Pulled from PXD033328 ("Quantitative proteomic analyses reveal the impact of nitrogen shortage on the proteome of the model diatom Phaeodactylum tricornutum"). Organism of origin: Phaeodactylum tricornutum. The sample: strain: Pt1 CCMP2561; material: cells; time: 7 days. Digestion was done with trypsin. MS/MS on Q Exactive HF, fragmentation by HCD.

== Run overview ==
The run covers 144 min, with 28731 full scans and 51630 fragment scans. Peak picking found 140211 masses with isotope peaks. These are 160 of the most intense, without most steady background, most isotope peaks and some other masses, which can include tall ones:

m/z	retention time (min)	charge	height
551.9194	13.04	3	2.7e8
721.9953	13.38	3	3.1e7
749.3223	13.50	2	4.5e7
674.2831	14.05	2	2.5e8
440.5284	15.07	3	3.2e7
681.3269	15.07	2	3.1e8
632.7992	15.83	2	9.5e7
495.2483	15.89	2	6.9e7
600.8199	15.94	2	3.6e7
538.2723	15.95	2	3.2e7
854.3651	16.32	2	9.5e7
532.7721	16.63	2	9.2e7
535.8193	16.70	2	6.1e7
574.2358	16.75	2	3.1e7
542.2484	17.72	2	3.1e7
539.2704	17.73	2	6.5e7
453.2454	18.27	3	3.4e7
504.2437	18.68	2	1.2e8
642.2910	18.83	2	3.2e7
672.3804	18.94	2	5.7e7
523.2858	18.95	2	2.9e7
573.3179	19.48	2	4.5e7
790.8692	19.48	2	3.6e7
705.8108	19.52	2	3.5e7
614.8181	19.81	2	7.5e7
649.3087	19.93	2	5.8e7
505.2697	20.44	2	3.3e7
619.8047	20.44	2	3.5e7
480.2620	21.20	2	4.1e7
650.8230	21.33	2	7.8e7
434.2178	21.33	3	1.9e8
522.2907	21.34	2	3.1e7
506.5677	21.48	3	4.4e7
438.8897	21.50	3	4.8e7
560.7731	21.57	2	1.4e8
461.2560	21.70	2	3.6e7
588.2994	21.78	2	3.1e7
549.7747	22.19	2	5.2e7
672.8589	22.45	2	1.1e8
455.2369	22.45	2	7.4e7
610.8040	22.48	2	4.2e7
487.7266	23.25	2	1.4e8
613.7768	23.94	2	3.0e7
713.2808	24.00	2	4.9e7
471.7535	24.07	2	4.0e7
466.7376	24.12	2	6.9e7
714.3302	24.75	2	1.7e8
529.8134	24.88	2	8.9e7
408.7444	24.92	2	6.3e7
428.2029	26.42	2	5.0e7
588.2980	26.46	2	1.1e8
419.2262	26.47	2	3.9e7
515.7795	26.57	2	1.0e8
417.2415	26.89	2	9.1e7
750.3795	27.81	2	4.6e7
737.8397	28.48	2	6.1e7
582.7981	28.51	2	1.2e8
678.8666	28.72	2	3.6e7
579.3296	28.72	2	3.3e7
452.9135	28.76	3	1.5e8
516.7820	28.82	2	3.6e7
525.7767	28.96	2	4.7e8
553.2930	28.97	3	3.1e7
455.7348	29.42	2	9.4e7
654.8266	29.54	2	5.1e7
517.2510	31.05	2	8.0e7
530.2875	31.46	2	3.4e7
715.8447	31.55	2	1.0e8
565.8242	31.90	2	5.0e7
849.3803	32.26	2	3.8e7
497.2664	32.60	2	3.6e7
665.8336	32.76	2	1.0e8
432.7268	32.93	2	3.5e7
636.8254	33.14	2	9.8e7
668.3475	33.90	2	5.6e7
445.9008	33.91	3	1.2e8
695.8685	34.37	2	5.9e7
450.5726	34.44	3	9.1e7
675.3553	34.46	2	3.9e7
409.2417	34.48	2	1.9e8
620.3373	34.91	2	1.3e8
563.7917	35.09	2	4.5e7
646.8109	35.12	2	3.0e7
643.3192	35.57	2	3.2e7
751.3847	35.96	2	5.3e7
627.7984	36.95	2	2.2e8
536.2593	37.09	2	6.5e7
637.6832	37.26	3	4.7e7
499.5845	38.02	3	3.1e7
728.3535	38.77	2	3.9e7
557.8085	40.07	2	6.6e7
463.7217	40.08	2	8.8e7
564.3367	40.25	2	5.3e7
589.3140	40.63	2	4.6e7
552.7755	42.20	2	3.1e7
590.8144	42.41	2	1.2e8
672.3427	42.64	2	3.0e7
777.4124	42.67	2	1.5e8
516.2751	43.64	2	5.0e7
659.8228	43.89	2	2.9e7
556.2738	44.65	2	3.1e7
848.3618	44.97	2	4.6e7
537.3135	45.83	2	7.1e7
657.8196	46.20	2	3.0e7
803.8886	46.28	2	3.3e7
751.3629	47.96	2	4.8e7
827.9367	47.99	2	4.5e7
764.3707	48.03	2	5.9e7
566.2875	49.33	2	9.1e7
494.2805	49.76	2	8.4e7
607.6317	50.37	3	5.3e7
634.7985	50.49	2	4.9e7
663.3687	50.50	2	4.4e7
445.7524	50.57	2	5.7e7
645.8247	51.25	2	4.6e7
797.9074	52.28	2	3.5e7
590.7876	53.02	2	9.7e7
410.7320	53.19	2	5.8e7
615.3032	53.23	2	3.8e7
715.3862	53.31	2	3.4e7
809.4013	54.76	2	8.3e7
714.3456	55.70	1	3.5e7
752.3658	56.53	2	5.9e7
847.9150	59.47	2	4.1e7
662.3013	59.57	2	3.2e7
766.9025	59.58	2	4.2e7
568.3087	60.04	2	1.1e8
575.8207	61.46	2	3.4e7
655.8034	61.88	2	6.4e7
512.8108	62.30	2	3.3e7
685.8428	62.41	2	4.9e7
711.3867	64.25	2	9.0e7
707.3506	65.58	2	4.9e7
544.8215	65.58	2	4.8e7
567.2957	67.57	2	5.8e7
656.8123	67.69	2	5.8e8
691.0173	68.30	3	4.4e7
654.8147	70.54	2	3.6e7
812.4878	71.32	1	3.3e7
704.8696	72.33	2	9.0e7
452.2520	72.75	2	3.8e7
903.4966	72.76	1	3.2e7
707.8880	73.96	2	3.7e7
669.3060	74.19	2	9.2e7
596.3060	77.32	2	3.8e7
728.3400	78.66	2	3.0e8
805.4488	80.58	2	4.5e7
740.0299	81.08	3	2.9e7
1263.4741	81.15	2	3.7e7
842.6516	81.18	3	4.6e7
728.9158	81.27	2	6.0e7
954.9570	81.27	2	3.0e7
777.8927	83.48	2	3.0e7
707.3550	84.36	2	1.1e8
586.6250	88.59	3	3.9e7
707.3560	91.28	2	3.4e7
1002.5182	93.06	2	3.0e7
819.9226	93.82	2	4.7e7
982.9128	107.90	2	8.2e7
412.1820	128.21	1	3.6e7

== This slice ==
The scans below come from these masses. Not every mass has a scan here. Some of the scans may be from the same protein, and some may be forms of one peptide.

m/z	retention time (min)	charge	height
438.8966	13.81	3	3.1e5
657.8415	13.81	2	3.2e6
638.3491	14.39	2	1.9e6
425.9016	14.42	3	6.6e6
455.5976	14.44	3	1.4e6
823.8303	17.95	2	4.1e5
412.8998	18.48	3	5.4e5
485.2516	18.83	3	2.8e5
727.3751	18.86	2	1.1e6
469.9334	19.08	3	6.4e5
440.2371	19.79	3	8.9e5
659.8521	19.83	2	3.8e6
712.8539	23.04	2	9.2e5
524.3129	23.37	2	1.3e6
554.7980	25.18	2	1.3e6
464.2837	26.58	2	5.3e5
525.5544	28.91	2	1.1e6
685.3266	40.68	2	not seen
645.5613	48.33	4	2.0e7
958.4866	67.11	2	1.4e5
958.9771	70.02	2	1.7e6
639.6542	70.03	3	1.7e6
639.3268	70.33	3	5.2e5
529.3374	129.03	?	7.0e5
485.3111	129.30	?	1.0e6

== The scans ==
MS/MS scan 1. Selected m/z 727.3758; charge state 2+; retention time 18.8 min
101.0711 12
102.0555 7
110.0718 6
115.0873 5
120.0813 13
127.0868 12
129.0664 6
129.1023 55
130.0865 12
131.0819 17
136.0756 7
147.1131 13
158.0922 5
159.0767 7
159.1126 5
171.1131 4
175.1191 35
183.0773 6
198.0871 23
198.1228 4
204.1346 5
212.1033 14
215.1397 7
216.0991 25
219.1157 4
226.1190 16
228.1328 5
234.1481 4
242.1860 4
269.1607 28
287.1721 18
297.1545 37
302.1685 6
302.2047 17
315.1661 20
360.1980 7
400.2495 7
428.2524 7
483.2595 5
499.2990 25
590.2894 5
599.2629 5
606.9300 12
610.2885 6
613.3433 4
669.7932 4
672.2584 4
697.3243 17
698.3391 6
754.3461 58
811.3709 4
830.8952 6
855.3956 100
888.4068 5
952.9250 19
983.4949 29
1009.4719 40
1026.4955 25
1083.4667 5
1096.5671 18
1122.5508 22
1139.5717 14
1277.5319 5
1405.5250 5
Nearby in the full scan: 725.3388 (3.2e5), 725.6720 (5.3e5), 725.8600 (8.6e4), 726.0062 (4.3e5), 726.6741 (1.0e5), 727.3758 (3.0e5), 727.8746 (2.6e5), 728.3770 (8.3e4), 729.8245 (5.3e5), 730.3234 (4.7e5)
Ion assignments: a2+ at 101.0711, b2+ at 129.0664, internal-TG-CO at 131.0819, imm. Y at 136.0756, y1-NH3+ at 158.0922, internal-TG at 159.0767, y1+ at 175.1191, b3-H2O+ at 198.0871, b3+ at 216.0991, a4+ at 287.1721, b4-H2O+ at 297.1545, b4+ at 315.1661, b5+ at 428.2524, y5+ at 610.2885, y6+ at 697.3243, y7+ at 754.3461, y8+ at 855.3956, y9-NH3+ at 1009.4719, y9+ at 1026.4955, y10-NH3+ at 1122.5508, y10+ at 1139.5717
Leading candidate: AGSVIK[+43.0058]TGSGSQYR
Chance of being right: 90%

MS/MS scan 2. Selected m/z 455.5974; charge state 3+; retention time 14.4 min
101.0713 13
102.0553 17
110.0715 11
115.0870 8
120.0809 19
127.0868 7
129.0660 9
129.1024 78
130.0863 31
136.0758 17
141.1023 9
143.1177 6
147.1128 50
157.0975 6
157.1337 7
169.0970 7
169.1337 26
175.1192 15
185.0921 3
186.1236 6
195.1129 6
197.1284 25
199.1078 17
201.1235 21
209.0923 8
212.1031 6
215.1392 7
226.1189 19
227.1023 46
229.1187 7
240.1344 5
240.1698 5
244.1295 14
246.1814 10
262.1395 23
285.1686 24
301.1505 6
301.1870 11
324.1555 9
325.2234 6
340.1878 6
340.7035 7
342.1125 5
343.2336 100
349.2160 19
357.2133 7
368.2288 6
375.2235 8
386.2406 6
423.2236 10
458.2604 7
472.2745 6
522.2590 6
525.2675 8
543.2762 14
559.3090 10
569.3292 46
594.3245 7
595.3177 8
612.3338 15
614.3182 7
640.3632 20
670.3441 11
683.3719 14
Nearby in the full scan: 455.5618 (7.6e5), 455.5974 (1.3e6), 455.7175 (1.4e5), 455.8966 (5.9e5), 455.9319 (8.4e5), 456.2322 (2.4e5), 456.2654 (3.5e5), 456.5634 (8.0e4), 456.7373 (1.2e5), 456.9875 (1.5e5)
Ion assignments: imm. E at 102.0553, b2++ at 129.1024, y1-NH3+ at 130.0863, internal-AP-CO at 141.1023, y1+ at 147.1128, internal-AP at 169.0970, internal-PV-CO at 169.1337, internal-PV at 197.1284, internal-EP-CO at 199.1078, internal-EP-H2O at 209.0923, internal-EP at 227.1023, b2-NH3+ at 240.1698, y2+ at 246.1814, y5++ at 285.1686, internal-PEP at 324.1555, y3-H2O+ at 325.2234, internal-PEI at 340.1878, y3+ at 343.2336, b3-H2O+ at 368.2288, b3+ at 386.2406, internal-PEPV at 423.2236, y4+ at 472.2745, y5+ at 569.3292, b5-H2O+ at 594.3245, b5+ at 612.3338, y6+ at 640.3632
Leading candidate: KKEPEIAPEPVK
Chance of being right: 99%
Probable second peptide in the scan: KDLEGAQTM[+15.9949]IDK (3+, m/z 455.56): b2+ at 244.1295, y2+ at 262.1395, b3+ at 357.2133, y3+ at 375.2235, y4+ at 522.2590, b5+ at 543.2762, b6+ at 614.3182

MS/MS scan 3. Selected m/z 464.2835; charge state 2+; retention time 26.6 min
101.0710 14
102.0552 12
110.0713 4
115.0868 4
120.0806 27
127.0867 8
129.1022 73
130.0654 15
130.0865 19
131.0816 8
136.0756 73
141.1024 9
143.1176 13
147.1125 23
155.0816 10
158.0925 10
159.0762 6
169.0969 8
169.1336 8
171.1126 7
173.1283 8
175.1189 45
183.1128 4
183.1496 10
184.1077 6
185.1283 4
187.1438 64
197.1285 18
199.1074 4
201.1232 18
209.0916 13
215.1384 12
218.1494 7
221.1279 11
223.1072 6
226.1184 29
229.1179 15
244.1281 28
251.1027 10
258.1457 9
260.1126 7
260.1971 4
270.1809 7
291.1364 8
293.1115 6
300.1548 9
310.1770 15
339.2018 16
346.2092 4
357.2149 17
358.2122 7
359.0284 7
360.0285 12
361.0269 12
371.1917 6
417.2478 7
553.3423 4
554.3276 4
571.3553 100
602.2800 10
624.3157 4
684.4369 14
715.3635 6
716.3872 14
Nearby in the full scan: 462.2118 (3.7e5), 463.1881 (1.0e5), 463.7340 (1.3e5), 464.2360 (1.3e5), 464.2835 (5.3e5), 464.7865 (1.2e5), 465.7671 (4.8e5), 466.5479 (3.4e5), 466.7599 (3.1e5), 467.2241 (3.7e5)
Ion assignments: y1-NH3+ at 158.0925, y1+ at 175.1189, b2-H2O+ at 226.1184, b2+ at 244.1281, b3-H2O+ at 339.2018, b3+ at 357.2149, y3-NH3+ at 358.2122, b5+ at 553.3423, y5-NH3+ at 554.3276, y5+ at 571.3553, y6+ at 684.4369
Leading candidate: DKIPVLSR
Chance of being right: 98%

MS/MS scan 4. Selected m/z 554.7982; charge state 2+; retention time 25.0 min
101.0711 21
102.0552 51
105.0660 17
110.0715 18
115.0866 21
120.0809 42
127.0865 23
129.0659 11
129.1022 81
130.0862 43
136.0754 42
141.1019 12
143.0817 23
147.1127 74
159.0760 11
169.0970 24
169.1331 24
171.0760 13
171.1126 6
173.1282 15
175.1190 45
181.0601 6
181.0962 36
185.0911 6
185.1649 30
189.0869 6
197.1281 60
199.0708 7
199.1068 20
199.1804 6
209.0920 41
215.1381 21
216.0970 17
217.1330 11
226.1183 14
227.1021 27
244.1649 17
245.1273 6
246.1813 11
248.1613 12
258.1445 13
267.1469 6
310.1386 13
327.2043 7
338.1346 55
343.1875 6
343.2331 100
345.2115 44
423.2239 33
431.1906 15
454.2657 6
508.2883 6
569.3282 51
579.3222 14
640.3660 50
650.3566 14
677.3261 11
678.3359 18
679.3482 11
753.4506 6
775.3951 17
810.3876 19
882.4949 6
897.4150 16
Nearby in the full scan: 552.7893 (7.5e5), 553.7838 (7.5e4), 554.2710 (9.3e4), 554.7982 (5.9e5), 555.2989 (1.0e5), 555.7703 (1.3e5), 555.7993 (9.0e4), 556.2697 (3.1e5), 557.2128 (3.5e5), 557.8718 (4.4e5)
Compared with scan 2, this peptide measures about 256.19 Da lighter. Shared peaks include scan 2's y1+, y2+, y3+, y5+ and y6+.
Ion assignments: a1+ at 102.0552, y1-H2O+ at 129.1022, y1-NH3+ at 130.0862, y1+ at 147.1127, a2+ at 199.1068, b2-H2O+ at 209.0920, b2+ at 227.1021, y2+ at 246.1813, b3-H2O+ at 338.1346, y3+ at 343.2331, internal-PEPV at 423.2239, y4-H2O+ at 454.2657, y5+ at 569.3282, y6+ at 640.3660, y7+ at 753.4506, y8+ at 882.4949
Leading candidate: EPEIAPEPVK
Chance of being right: 99%

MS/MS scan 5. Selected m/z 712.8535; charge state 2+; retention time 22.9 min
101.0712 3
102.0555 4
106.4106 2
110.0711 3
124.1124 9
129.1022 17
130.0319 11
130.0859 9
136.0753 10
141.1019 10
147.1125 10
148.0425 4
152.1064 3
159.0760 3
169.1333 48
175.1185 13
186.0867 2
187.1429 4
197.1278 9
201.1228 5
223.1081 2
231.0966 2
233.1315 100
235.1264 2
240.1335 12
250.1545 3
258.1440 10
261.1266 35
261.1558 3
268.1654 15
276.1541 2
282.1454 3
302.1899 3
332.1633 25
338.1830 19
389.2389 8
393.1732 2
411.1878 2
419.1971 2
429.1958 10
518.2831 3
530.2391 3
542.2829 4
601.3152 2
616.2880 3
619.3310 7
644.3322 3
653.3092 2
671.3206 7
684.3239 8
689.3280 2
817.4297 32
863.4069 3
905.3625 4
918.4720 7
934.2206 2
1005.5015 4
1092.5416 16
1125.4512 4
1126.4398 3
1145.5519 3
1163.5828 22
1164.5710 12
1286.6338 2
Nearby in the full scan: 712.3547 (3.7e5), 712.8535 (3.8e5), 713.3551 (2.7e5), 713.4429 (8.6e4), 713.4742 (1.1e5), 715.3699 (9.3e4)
Ion assignments: imm. E at 102.0555, y1-H2O+ at 129.1022, y1-NH3+ at 130.0859, y1+ at 147.1125, internal-AS at 159.0760, b2-CH4SO+ at 197.1278, internal-TE at 231.0966, a2+ at 233.1315, y2-H2O+ at 258.1440, b2+ at 261.1266, b3-CH4SO+ at 268.1654, y2+ at 276.1541, b3+ at 332.1633, y3+ at 389.2389, b4+ at 419.1971, internal-PTTE at 429.1958, y4+ at 518.2831, internal-PTTEL at 542.2829, y5-H2O+ at 601.3152, y5+ at 619.3310, internal-PTTELE at 671.3206, y7+ at 817.4297, y8+ at 918.4720, y9+ at 1005.5015, y10+ at 1092.5416, y11-H2O+ at 1145.5519, y11+ at 1163.5828
Leading candidate: M[+15.9949]IASSTPTTELEK selected as M+1
Chance of being right: 99%

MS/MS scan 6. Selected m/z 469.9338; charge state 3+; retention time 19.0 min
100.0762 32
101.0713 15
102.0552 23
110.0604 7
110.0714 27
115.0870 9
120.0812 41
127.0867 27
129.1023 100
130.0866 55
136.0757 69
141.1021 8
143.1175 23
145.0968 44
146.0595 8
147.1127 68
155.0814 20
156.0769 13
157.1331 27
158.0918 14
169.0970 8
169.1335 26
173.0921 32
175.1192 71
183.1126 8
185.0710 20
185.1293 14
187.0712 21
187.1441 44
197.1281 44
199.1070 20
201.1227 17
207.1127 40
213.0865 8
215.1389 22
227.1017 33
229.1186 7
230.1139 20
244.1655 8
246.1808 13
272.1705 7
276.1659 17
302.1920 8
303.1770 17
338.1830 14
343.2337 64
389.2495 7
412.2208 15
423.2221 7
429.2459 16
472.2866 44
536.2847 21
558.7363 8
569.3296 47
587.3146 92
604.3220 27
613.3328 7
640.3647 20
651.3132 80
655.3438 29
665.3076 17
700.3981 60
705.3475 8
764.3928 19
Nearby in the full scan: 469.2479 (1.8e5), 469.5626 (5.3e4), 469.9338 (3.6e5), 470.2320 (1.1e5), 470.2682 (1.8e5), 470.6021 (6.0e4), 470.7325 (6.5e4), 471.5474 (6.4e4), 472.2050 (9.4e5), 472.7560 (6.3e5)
Relative to scan 2, the neutral mass is about 43.01 Da heavier. Recurring here: scan 2's y1+, y2+, y3+, y5+ and y6+. Moved by the same mass: scan 2's b3+ to 429.2459, b5+ to 655.3438.
Ion assignments: imm. E at 102.0552, y1-H2O+ at 129.1023, y1-NH3+ at 130.0866, y1+ at 147.1127, y2+ at 246.1808, y5-H2O++ at 276.1659, y3+ at 343.2337, b3-NH3+ at 412.2208, b3+ at 429.2459, y5+ at 569.3296, y6+ at 640.3647, b5+ at 655.3438
Leading candidate: K[+43.0058]KEPEIAPEPVK
Chance of being right: 70%
Close rivals: KK[+43.0058]EPEIAPEPVK 15%

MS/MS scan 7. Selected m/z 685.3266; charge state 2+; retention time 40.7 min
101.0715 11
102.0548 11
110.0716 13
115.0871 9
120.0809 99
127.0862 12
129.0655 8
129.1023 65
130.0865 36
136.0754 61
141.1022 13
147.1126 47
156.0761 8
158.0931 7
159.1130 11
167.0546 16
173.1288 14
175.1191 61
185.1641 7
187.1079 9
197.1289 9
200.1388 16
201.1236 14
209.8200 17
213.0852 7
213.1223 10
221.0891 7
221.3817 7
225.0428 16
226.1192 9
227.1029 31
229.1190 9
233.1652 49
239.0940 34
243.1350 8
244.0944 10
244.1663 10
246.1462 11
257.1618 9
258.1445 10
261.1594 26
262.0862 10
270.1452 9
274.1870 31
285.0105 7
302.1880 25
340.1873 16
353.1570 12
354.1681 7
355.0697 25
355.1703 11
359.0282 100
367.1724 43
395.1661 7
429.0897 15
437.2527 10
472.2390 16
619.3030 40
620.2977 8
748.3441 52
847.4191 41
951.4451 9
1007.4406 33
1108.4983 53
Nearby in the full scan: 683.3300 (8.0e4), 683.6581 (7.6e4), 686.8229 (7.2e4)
Ion assignments: imm. E at 102.0548, imm. F at 120.0809, y1-NH3+ at 158.0931, y1+ at 175.1191, a2+ at 233.1652, y2-NH3+ at 257.1618, b2+ at 261.1594, y2+ at 274.1870, y5+ at 619.3030, y6+ at 748.3441, y7+ at 847.4191, y8+ at 1007.4406, y9+ at 1108.4983
Leading candidate: LFTC[+57.0215]VESEEVR selected as M+1
Chance of being right: 99%

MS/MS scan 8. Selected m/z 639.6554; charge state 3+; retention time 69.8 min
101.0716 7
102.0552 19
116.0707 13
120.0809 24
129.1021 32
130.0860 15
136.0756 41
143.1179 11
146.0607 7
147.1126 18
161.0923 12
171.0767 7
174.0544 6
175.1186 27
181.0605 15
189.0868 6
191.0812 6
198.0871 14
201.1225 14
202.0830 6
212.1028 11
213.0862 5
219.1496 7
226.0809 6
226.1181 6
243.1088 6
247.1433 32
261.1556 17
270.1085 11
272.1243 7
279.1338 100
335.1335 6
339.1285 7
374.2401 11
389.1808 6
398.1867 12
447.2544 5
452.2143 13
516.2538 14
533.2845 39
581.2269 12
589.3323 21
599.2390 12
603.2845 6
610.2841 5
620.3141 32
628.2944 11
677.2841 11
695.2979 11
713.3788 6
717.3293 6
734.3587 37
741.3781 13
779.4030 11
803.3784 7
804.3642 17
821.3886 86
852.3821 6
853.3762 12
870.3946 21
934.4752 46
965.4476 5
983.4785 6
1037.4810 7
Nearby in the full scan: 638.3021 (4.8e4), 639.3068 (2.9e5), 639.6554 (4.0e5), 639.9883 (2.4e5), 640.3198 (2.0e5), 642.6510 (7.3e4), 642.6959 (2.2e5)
Ion assignments: a1+ at 101.0716, imm. F at 120.0809, y1+ at 175.1186, internal-SI at 201.1225, internal-SN at 202.0830, internal-NP at 212.1028, internal-PN[+0.9840] at 213.0862, b2-NH3+ at 226.0809, b2+ at 243.1088, internal-PN[+0.9840]G at 270.1085, y4-NH3+ at 516.2538, y4+ at 533.2845, b6-H2O+ at 581.2269, b6+ at 599.2390, y5-NH3+ at 603.2845, y5+ at 620.3141, b7-NH3+ at 695.2979, y6-NH3+ at 717.3293, y6+ at 734.3587, y7-H2O+ at 803.3784, y7-NH3+ at 804.3642, y7+ at 821.3886, b9-H2O+ at 852.3821, b9-NH3+ at 853.3762, b9+ at 870.3946, y8+ at 934.4752, b10+ at 983.4785
Leading candidate: QNPN[+0.9840]GSITGIISNSPNFR
Chance of being right: 95%

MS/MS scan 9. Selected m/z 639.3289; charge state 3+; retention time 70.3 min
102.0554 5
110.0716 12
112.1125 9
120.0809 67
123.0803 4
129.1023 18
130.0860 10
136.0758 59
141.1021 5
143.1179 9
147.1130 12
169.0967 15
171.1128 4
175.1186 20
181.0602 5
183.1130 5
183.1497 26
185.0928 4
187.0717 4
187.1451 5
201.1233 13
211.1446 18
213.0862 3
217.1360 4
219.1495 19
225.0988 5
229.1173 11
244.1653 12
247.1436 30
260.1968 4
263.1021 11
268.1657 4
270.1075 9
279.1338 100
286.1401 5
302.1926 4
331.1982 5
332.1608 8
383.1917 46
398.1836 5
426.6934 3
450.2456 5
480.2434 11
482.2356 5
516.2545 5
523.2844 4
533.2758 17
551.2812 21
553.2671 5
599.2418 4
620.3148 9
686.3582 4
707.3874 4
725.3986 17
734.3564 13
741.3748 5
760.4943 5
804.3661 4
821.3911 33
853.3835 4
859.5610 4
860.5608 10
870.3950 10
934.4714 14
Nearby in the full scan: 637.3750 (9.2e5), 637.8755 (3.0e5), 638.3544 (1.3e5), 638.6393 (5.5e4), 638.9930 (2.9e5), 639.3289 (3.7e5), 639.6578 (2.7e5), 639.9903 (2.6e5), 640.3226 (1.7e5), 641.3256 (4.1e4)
Compared with scan 8, this peptide measures about 0.98 Da lighter. Recurring here: scan 8's y1+, y5+, y6+, y7+ and y8+.
Ion assignments: imm. F at 120.0809, y1+ at 175.1186, b2-H2O+ at 225.0988, y4-NH3+ at 516.2545, y5+ at 620.3148, y6+ at 734.3564, y7-NH3+ at 804.3661, y7+ at 821.3911, y8+ at 934.4714
Leading candidate: QNPNGSITGIISNSPNFR
Chance of being right: 90%

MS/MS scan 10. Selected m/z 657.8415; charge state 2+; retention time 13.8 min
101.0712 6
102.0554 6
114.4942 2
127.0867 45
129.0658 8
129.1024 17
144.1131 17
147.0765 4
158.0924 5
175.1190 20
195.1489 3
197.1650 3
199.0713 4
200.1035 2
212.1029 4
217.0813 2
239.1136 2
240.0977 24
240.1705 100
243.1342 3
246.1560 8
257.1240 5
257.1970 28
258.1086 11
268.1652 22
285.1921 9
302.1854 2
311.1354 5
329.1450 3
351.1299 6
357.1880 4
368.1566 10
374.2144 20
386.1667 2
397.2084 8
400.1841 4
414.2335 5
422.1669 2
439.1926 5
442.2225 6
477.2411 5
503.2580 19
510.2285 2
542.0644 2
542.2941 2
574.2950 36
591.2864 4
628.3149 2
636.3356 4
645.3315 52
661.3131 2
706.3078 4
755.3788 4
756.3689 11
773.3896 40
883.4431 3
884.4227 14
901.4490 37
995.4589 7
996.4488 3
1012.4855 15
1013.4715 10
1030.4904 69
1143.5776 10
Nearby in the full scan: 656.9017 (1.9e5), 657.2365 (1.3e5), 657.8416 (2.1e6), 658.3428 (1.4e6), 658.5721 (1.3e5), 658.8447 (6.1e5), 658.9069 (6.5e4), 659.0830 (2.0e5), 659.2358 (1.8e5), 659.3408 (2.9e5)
Ion assignments: imm. Q at 101.0712, imm. E at 102.0554, a1+ at 144.1131, y1-NH3+ at 158.0924, y1+ at 175.1190, internal-QA at 200.1035, internal-EQ-H2O at 240.0977, internal-IE at 243.1342, y2+ at 246.1560, internal-QQ at 257.1240, a2+ at 257.1970, internal-EQ at 258.1086, b2-NH3+ at 268.1652, b2+ at 285.1921, internal-AEQ-H2O at 311.1354, internal-AEQ at 329.1450, y3-NH3+ at 357.1880, internal-EQQ-H2O at 368.1566, y3+ at 374.2144, internal-EQQ at 386.1667, b3-NH3+ at 397.2084, internal-QAAE at 400.1841, b3+ at 414.2335, y8-H2O++ at 442.2225, y4+ at 503.2580, b4+ at 542.2941, y5+ at 574.2950, y6+ at 645.3315, y7-H2O+ at 755.3788, y7-NH3+ at 756.3689, y7+ at 773.3896, y8-H2O+ at 883.4431, y8-NH3+ at 884.4227, y8+ at 901.4490, y9-H2O+ at 1012.4855, y9-NH3+ at 1013.4715, y9+ at 1030.4904, y10+ at 1143.5776
Leading candidate: K[+43.0058]IEQQAAEQAR
Chance of being right: 90%

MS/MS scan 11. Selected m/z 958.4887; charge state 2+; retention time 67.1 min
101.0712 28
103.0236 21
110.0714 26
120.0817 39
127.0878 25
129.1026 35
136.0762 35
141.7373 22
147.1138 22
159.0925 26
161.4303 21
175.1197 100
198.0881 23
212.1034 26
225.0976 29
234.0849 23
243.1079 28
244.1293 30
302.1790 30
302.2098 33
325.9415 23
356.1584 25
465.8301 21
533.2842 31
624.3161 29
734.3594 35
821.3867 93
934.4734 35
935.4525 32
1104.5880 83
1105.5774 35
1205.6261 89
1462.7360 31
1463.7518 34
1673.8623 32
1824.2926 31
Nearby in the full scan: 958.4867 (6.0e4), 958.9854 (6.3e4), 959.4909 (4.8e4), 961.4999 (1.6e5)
The same neutral mass as scan 9, in a different charge state, but 3 min earlier. Shared peaks include scan 9's y1+, y6+, y7+ and y8+.
Ion assignments: a1+ at 101.0712, imm. F at 120.0817, y1+ at 175.1197, internal-NP at 212.1034, b2-H2O+ at 225.0976, b2+ at 243.1079, internal-PNGS at 356.1584, y4+ at 533.2842, y6+ at 734.3594, y7+ at 821.3867, y8+ at 934.4734, y10+ at 1104.5880, y11+ at 1205.6261, y16+ at 1673.8623
Leading candidate: QNPNGSITGIISNSPNFR
Chance of being right: 99%

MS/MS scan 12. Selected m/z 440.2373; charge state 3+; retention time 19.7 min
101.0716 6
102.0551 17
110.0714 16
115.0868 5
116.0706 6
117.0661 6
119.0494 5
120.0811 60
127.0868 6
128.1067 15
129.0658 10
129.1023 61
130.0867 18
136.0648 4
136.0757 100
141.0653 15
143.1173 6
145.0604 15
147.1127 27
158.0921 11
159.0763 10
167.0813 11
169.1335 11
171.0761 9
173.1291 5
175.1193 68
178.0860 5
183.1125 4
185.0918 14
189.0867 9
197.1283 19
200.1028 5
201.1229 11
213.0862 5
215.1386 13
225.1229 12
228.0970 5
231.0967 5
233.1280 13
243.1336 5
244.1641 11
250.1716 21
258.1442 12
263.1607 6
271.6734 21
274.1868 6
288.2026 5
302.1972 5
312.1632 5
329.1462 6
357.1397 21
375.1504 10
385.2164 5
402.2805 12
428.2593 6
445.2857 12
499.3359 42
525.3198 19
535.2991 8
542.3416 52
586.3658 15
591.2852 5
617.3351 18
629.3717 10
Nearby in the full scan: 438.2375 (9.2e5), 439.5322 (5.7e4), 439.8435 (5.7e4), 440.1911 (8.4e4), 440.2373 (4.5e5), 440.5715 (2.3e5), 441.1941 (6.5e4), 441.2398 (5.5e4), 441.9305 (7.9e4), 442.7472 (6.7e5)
Ion assignments: imm. E at 102.0551, a2+ at 117.0661, b2+ at 145.0604, y1-NH3+ at 158.0921, y1+ at 175.1193, b3-H2O+ at 228.0970, y4-NH3++ at 263.1607, y4++ at 271.6734, b4-H2O+ at 357.1397, b4+ at 375.1504, y3-NH3+ at 428.2593, y3+ at 445.2857, y4+ at 542.3416, y5+ at 629.3717
Leading candidate: SGTEITTSPVK[+43.0058]R
Chance of being right: 90%

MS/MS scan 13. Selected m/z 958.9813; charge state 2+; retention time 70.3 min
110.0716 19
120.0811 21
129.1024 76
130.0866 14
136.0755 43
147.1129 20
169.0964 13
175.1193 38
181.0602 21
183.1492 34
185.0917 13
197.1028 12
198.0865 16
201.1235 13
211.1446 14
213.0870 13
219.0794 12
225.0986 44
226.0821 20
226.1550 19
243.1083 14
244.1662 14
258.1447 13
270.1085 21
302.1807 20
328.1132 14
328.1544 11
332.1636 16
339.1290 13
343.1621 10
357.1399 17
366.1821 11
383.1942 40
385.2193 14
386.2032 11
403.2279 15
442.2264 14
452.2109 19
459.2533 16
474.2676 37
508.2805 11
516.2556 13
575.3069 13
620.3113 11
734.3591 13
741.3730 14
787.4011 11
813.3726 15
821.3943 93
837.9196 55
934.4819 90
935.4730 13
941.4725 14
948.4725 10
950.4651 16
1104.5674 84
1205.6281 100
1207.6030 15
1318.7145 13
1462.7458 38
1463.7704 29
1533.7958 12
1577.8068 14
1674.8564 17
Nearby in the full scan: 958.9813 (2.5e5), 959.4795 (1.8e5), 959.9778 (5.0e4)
The same neutral mass as scan 8, in a different charge state and at about the same time. Shared peaks include that scan's b2+, y1+, y5+, y6+, y7+ and y8+.
Ion assignments: imm. F at 120.0811, y1+ at 175.1193, internal-SP at 185.0917, internal-SI at 201.1235, internal-PN[+0.9840] at 213.0870, b2-H2O+ at 225.0986, b2-NH3+ at 226.0821, b2+ at 243.1083, internal-GSI at 258.1447, internal-PN[+0.9840]G at 270.1085, internal-PN[+0.9840]GS at 357.1399, y4-NH3+ at 516.2556, y5+ at 620.3113, y6+ at 734.3591, b8+ at 813.3726, y7+ at 821.3943, y16++ at 837.9196, y8+ at 934.4819, precursor-NH3++ at 950.4651, y10+ at 1104.5674, y11+ at 1205.6281, y12+ at 1318.7145, y14+ at 1462.7458, y15+ at 1577.8068, y16+ at 1674.8564
Leading candidate: QNPN[+0.9840]GSITGIISNSPNFR
Chance of being right: 98%

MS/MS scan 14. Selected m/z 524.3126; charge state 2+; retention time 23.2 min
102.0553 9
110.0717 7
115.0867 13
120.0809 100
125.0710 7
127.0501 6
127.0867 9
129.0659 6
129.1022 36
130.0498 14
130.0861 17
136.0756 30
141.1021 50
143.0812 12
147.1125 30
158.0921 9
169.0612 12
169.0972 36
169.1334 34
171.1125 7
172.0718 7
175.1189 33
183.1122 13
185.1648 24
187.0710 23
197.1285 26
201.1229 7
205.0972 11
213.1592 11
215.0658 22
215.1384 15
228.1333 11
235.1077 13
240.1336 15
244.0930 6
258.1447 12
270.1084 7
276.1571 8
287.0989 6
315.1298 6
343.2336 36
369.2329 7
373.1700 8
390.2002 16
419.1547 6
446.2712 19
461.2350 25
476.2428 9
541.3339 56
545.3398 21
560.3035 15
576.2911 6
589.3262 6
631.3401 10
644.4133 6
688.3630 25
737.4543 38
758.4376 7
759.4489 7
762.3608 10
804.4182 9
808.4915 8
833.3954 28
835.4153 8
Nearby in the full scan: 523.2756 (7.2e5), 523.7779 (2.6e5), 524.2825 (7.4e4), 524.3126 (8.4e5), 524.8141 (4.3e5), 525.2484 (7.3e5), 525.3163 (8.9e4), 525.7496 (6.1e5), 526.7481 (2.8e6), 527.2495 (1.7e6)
Ion assignments: a2+ at 115.0867, b2-H2O+ at 125.0710, y1-H2O+ at 129.1022, y1-NH3+ at 130.0861, b2+ at 143.0812, y1+ at 147.1125, b3+ at 240.1336, y3+ at 343.2336, y7++ at 369.2329, y5+ at 541.3339, y7+ at 737.4543, y8+ at 808.4915
Leading candidate: AAPAPVPTPVK
Chance of being right: 99%

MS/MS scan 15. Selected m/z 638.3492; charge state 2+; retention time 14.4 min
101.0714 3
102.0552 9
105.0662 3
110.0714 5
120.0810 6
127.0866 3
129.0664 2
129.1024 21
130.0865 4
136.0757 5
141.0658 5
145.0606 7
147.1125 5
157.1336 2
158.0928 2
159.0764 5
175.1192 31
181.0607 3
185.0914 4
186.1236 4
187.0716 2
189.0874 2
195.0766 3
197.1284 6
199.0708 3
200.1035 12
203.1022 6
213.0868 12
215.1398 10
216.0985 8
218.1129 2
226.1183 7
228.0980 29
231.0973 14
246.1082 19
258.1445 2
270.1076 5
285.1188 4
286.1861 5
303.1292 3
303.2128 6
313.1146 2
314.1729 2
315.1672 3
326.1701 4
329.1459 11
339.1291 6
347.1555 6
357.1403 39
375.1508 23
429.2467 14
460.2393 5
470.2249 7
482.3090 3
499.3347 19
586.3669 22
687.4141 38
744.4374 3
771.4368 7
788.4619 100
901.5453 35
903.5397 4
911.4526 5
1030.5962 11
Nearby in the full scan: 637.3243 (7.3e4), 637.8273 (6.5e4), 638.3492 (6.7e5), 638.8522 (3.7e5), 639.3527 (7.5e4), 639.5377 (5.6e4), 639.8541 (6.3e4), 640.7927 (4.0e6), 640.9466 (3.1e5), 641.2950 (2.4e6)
Compared with scan 12, the neutral mass is about 43.01 Da lighter. The peaks in common include that scan's b2+, b4+ and y1+. Moved by the same mass: that scan's y4+ to 499.3347, y5+ to 586.3669.
Ion assignments: imm. E at 102.0552, internal-GT-H2O at 141.0658, b2+ at 145.0606, y1-NH3+ at 158.0928, internal-GT at 159.0764, y1+ at 175.1192, internal-SP at 185.0914, internal-TS at 189.0874, internal-PV at 197.1284, internal-TT at 203.1022, internal-TE-H2O at 213.0868, internal-IT at 215.1398, a3+ at 218.1129, b3-H2O+ at 228.0980, internal-TE at 231.0973, b3+ at 246.1082, y2-NH3+ at 286.1861, y2+ at 303.2128, a4+ at 347.1555, b4-H2O+ at 357.1403, b4+ at 375.1508, b5-H2O+ at 470.2249, y4-NH3+ at 482.3090, y4+ at 499.3347, y5+ at 586.3669, y6+ at 687.4141, y7-NH3+ at 771.4368, y7+ at 788.4619, y8+ at 901.5453, y9+ at 1030.5962
Leading candidate: SGTEITTSPVKR
Chance of being right: 99%

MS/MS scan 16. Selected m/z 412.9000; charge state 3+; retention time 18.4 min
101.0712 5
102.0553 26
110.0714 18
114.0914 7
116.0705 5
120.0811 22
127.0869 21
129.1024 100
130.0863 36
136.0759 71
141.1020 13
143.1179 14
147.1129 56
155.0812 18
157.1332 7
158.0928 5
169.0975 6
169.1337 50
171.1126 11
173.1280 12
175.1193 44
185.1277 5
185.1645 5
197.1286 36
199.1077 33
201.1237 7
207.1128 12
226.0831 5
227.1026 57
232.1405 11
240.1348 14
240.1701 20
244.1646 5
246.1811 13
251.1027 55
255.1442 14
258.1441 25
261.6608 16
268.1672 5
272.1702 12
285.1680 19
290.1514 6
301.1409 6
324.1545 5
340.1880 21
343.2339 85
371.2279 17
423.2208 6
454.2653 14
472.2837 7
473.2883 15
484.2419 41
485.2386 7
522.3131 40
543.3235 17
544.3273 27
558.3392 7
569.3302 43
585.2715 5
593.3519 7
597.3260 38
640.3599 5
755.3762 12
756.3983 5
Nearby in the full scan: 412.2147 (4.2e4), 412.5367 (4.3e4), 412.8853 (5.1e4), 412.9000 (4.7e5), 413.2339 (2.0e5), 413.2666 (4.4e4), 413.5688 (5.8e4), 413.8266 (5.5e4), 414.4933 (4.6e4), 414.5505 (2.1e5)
Against scan 2, the neutral mass is about 128.09 Da lighter. Shared peaks include that scan's y1+, y2+, y3+, y4+, y5+, y5++ and y6+. Shifted by that mass: that scan's b3+ to 258.1441 (b2+ here), b5+ to 484.2419 (b4+ here).
Ion assignments: imm. E at 102.0553, y1-H2O+ at 129.1024, y1-NH3+ at 130.0863, y1+ at 147.1129, b3-H2O++ at 169.0975, b2-H2O+ at 240.1348, y2+ at 246.1811, b2+ at 258.1441, y5++ at 285.1680, internal-PEP at 324.1545, internal-PEI at 340.1880, y3+ at 343.2339, internal-PEPV at 423.2208, y4-H2O+ at 454.2653, y4+ at 472.2837, b4+ at 484.2419, y5+ at 569.3302, b5+ at 597.3260, y6+ at 640.3599
Leading candidate: KEPEIAPEPVK
Chance of being right: 99%

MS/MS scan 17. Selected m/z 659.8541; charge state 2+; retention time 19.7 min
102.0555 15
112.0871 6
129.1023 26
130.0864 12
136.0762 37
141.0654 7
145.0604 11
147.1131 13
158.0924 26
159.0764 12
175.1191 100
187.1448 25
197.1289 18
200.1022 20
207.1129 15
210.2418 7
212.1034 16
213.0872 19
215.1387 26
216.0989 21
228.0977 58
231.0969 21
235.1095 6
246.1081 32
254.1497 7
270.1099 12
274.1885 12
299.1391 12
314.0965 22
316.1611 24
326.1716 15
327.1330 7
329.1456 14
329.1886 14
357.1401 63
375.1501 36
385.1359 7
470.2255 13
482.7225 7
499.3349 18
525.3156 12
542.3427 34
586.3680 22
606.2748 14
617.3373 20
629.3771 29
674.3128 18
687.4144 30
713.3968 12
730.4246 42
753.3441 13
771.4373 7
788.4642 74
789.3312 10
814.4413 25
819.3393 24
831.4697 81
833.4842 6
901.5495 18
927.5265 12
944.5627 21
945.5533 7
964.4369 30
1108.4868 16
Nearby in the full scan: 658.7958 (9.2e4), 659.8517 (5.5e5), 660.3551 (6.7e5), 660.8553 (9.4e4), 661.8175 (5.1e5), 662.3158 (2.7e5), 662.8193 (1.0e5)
The same neutral mass as scan 12, at another charge and at about the same time. Recurring here: scan 12's b2+, b4+, y1+, y4+ and y5+.
Ion assignments: imm. E at 102.0555, imm. R-NH3 at 112.0871, internal-GT-H2O at 141.0654, b2+ at 145.0604, y1-NH3+ at 158.0924, internal-GT at 159.0764, y1+ at 175.1191, internal-IT-CO at 187.1448, internal-PV at 197.1289, internal-TE-H2O at 213.0872, internal-IT at 215.1387, b3-H2O+ at 228.0977, internal-TE at 231.0969, b3+ at 246.1081, y2-NH3+ at 329.1886, b4-H2O+ at 357.1401, b4+ at 375.1501, b5-H2O+ at 470.2255, y4-NH3+ at 525.3156, y4+ at 542.3427, y5+ at 629.3771, y6-NH3+ at 713.3968, y6+ at 730.4246, y7-NH3+ at 814.4413, y7+ at 831.4697, y8-NH3+ at 927.5265, y8+ at 944.5627
Leading candidate: SGTEITTSPVK[+43.0058]R
Chance of being right: 85%

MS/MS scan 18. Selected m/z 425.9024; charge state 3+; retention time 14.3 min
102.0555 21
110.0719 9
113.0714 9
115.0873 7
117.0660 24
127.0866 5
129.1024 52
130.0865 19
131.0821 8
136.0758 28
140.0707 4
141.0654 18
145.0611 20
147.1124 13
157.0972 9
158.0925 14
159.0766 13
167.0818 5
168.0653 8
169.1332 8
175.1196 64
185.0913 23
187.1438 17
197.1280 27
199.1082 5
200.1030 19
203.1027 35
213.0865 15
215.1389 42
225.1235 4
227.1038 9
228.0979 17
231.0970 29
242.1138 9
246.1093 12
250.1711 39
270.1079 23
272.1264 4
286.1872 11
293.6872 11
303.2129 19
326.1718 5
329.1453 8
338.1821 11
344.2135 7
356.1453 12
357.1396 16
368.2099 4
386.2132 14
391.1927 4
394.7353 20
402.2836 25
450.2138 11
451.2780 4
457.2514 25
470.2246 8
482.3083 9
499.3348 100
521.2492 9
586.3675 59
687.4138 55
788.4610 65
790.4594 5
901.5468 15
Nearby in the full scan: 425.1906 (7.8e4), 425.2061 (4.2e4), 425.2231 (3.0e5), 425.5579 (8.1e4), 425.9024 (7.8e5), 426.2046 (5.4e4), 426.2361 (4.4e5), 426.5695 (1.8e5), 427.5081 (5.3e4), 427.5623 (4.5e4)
Same neutral mass as scan 15, in a different charge state and at about the same time. Recurring here: scan 15's b3+, y1+, y2+, y4+, y5+, y6+, y7+ and y8+.
Ion assignments: imm. E at 102.0555, a2+ at 117.0660, internal-GT-CO at 131.0821, internal-GT-H2O at 141.0654, b2+ at 145.0611, internal-SP-CO at 157.0972, y1-NH3+ at 158.0925, internal-GT at 159.0766, internal-SP-H2O at 167.0818, internal-PV-CO at 169.1332, y1+ at 175.1196, internal-SP at 185.0913, internal-IT-CO at 187.1438, internal-PV at 197.1280, internal-TT at 203.1027, internal-TE-H2O at 213.0865, internal-IT at 215.1389, b3-H2O+ at 228.0979, internal-TE at 231.0970, b3+ at 246.1093, y4++ at 250.1711, y2-NH3+ at 286.1872, y5++ at 293.6872, y2+ at 303.2129, y6++ at 344.2135, b4-H2O+ at 357.1396, y7++ at 394.7353, y3+ at 402.2836, y8++ at 451.2780, b5-H2O+ at 470.2246, y4-NH3+ at 482.3083, y4+ at 499.3348, y5+ at 586.3675, y6+ at 687.4138, y7+ at 788.4610, y8+ at 901.5468
Leading candidate: SGTEITTSPVKR
Chance of being right: 99%

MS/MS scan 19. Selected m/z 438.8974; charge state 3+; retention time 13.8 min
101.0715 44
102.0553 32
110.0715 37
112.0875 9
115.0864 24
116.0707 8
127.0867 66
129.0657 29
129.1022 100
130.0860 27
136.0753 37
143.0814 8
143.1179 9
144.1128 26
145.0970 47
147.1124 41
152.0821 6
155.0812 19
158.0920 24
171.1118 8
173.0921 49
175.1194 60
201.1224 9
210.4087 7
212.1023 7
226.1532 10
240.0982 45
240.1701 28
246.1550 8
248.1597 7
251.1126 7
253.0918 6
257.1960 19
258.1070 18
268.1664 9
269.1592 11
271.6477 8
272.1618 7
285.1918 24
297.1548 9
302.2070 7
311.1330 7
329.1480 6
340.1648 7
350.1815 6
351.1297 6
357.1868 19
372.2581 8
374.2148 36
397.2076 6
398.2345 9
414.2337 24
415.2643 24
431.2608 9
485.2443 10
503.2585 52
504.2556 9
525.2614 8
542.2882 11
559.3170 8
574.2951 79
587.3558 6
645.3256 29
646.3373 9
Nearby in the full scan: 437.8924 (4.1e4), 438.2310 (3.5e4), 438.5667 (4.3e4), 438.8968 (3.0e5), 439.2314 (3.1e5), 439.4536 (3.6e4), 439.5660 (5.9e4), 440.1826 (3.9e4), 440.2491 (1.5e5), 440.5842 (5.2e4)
Same neutral mass as scan 10, at another charge and at about the same time. Shared peaks include scan 10's b3+, b4+, y1+, y2+, y3+, y4+, y5+ and y6+.
Ion assignments: imm. Q at 101.0715, imm. E at 102.0553, imm. R-NH3 at 112.0875, a1+ at 144.1128, y1-NH3+ at 158.0920, y1+ at 175.1194, y2+ at 246.1550, a2+ at 257.1960, b2-NH3+ at 268.1664, b4++ at 271.6477, b2+ at 285.1918, y3-NH3+ at 357.1868, y3+ at 374.2148, b3-NH3+ at 397.2076, b3+ at 414.2337, y4-H2O+ at 485.2443, y4+ at 503.2585, b4-NH3+ at 525.2614, b4+ at 542.2882, y5+ at 574.2951, y6+ at 645.3256
Leading candidate: K[+43.0058]IEQQAAEQAR
Chance of being right: 55%
Close rivals: [+43.0058]-KIEQQAAEQAR 30%

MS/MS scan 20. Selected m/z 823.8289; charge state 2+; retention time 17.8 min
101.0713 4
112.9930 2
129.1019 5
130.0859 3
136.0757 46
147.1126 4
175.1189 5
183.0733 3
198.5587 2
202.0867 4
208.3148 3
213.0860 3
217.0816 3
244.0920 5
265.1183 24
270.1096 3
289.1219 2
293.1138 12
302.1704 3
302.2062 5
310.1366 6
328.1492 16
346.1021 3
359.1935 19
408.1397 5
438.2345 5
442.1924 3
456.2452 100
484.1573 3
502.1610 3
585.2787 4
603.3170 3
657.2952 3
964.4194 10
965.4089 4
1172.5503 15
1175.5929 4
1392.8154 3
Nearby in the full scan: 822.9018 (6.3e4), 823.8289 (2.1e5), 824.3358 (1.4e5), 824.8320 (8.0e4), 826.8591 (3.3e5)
Ion assignments: imm. Q at 101.0713, y1-H2O+ at 129.1019, y1-NH3+ at 130.0859, imm. Y at 136.0757, y1+ at 147.1126, internal-PD at 213.0860, internal-SE at 217.0816, internal-DQ at 244.0920, a2+ at 265.1183, b2+ at 293.1138, y3+ at 359.1935, b3+ at 408.1397, y4-H2O+ at 438.2345, y4+ at 456.2452, y5+ at 585.2787, y8+ at 964.4194
Leading candidate: YEDQM[+15.9949]SEYEPPDK
Chance of being right: 99%

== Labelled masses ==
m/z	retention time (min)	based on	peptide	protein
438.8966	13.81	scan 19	K[+43.0058]IEQQAAEQAR (site uncertain)	Cathepsin propeptide inhibitor domain-containing protein (B7FRH5)
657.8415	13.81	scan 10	K[+43.0058]IEQQAAEQAR	Cathepsin propeptide inhibitor domain-containing protein (B7FRH5)
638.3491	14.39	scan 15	SGTEITTSPVKR	Cathepsin propeptide inhibitor domain-containing protein (B7FRH5)
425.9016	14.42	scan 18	SGTEITTSPVKR	Cathepsin propeptide inhibitor domain-containing protein (B7FRH5)
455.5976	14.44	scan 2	KKEPEIAPEPVK	Cathepsin propeptide inhibitor domain-containing protein (B7FRH5)
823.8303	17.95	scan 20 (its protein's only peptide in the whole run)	YEDQM[+15.9949]SEYEPPDK	HMG box domain-containing protein (B7GAC7) (rests on one peptide)
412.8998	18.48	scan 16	KEPEIAPEPVK	Cathepsin propeptide inhibitor domain-containing protein (B7FRH5)
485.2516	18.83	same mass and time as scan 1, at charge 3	AGSVIK[+43.0058]TGSGSQYR	Cathepsin propeptide inhibitor domain-containing protein (B7FRH5)
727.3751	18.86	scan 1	AGSVIK[+43.0058]TGSGSQYR	Cathepsin propeptide inhibitor domain-containing protein (B7FRH5)
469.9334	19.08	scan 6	K[+43.0058]KEPEIAPEPVK (site uncertain)	Cathepsin propeptide inhibitor domain-containing protein (B7FRH5)
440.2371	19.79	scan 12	SGTEITTSPVK[+43.0058]R	Cathepsin propeptide inhibitor domain-containing protein (B7FRH5)
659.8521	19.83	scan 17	SGTEITTSPVK[+43.0058]R	Cathepsin propeptide inhibitor domain-containing protein (B7FRH5)
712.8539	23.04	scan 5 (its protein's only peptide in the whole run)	M[+15.9949]IASSTPTTELEK selected as M+1	HMG box domain-containing protein (B7GAC7) (rests on one peptide)
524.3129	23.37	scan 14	AAPAPVPTPVK	Cathepsin propeptide inhibitor domain-containing protein (B7FRH5)
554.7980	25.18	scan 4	EPEIAPEPVK	Cathepsin propeptide inhibitor domain-containing protein (B7FRH5)
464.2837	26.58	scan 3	DKIPVLSR	Cathepsin propeptide inhibitor domain-containing protein (B7FRH5)
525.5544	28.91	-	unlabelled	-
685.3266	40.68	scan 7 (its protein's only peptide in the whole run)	LFTC[+57.0215]VESEEVR selected as M+1	HMG box domain-containing protein (B7GAC7) (rests on one peptide)
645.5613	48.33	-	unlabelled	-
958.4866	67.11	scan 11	QNPNGSITGIISNSPNFR	Cathepsin propeptide inhibitor domain-containing protein (B7FRH5)
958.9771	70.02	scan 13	QNPN[+0.9840]GSITGIISNSPNFR	Cathepsin propeptide inhibitor domain-containing protein (B7FRH5)
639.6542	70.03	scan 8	QNPN[+0.9840]GSITGIISNSPNFR	Cathepsin propeptide inhibitor domain-containing protein (B7FRH5)
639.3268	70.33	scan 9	QNPNGSITGIISNSPNFR	Cathepsin propeptide inhibitor domain-containing protein (B7FRH5)
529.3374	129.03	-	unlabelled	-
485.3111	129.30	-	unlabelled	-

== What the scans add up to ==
- Scans 1, 2, 3, 4, 6, 8, 9, 10, 11, 12, 13, 14, 15, 16, 17, 18 and 19: 9 peptides of Cathepsin propeptide inhibitor domain-containing protein (PHATRDRAFT_42494, B7FRH5). These scans cover residues 391-401, 487-497, 722-733, 755-762, 765-794 and 798-811 of its 813 residues.
- Scans 5, 7 and 20: 3 peptides of HMG box domain-containing protein (PHATRDRAFT_49362, B7GAC7). These scans cover residues 40-50, 60-72 and 189-201 of its 363 residues.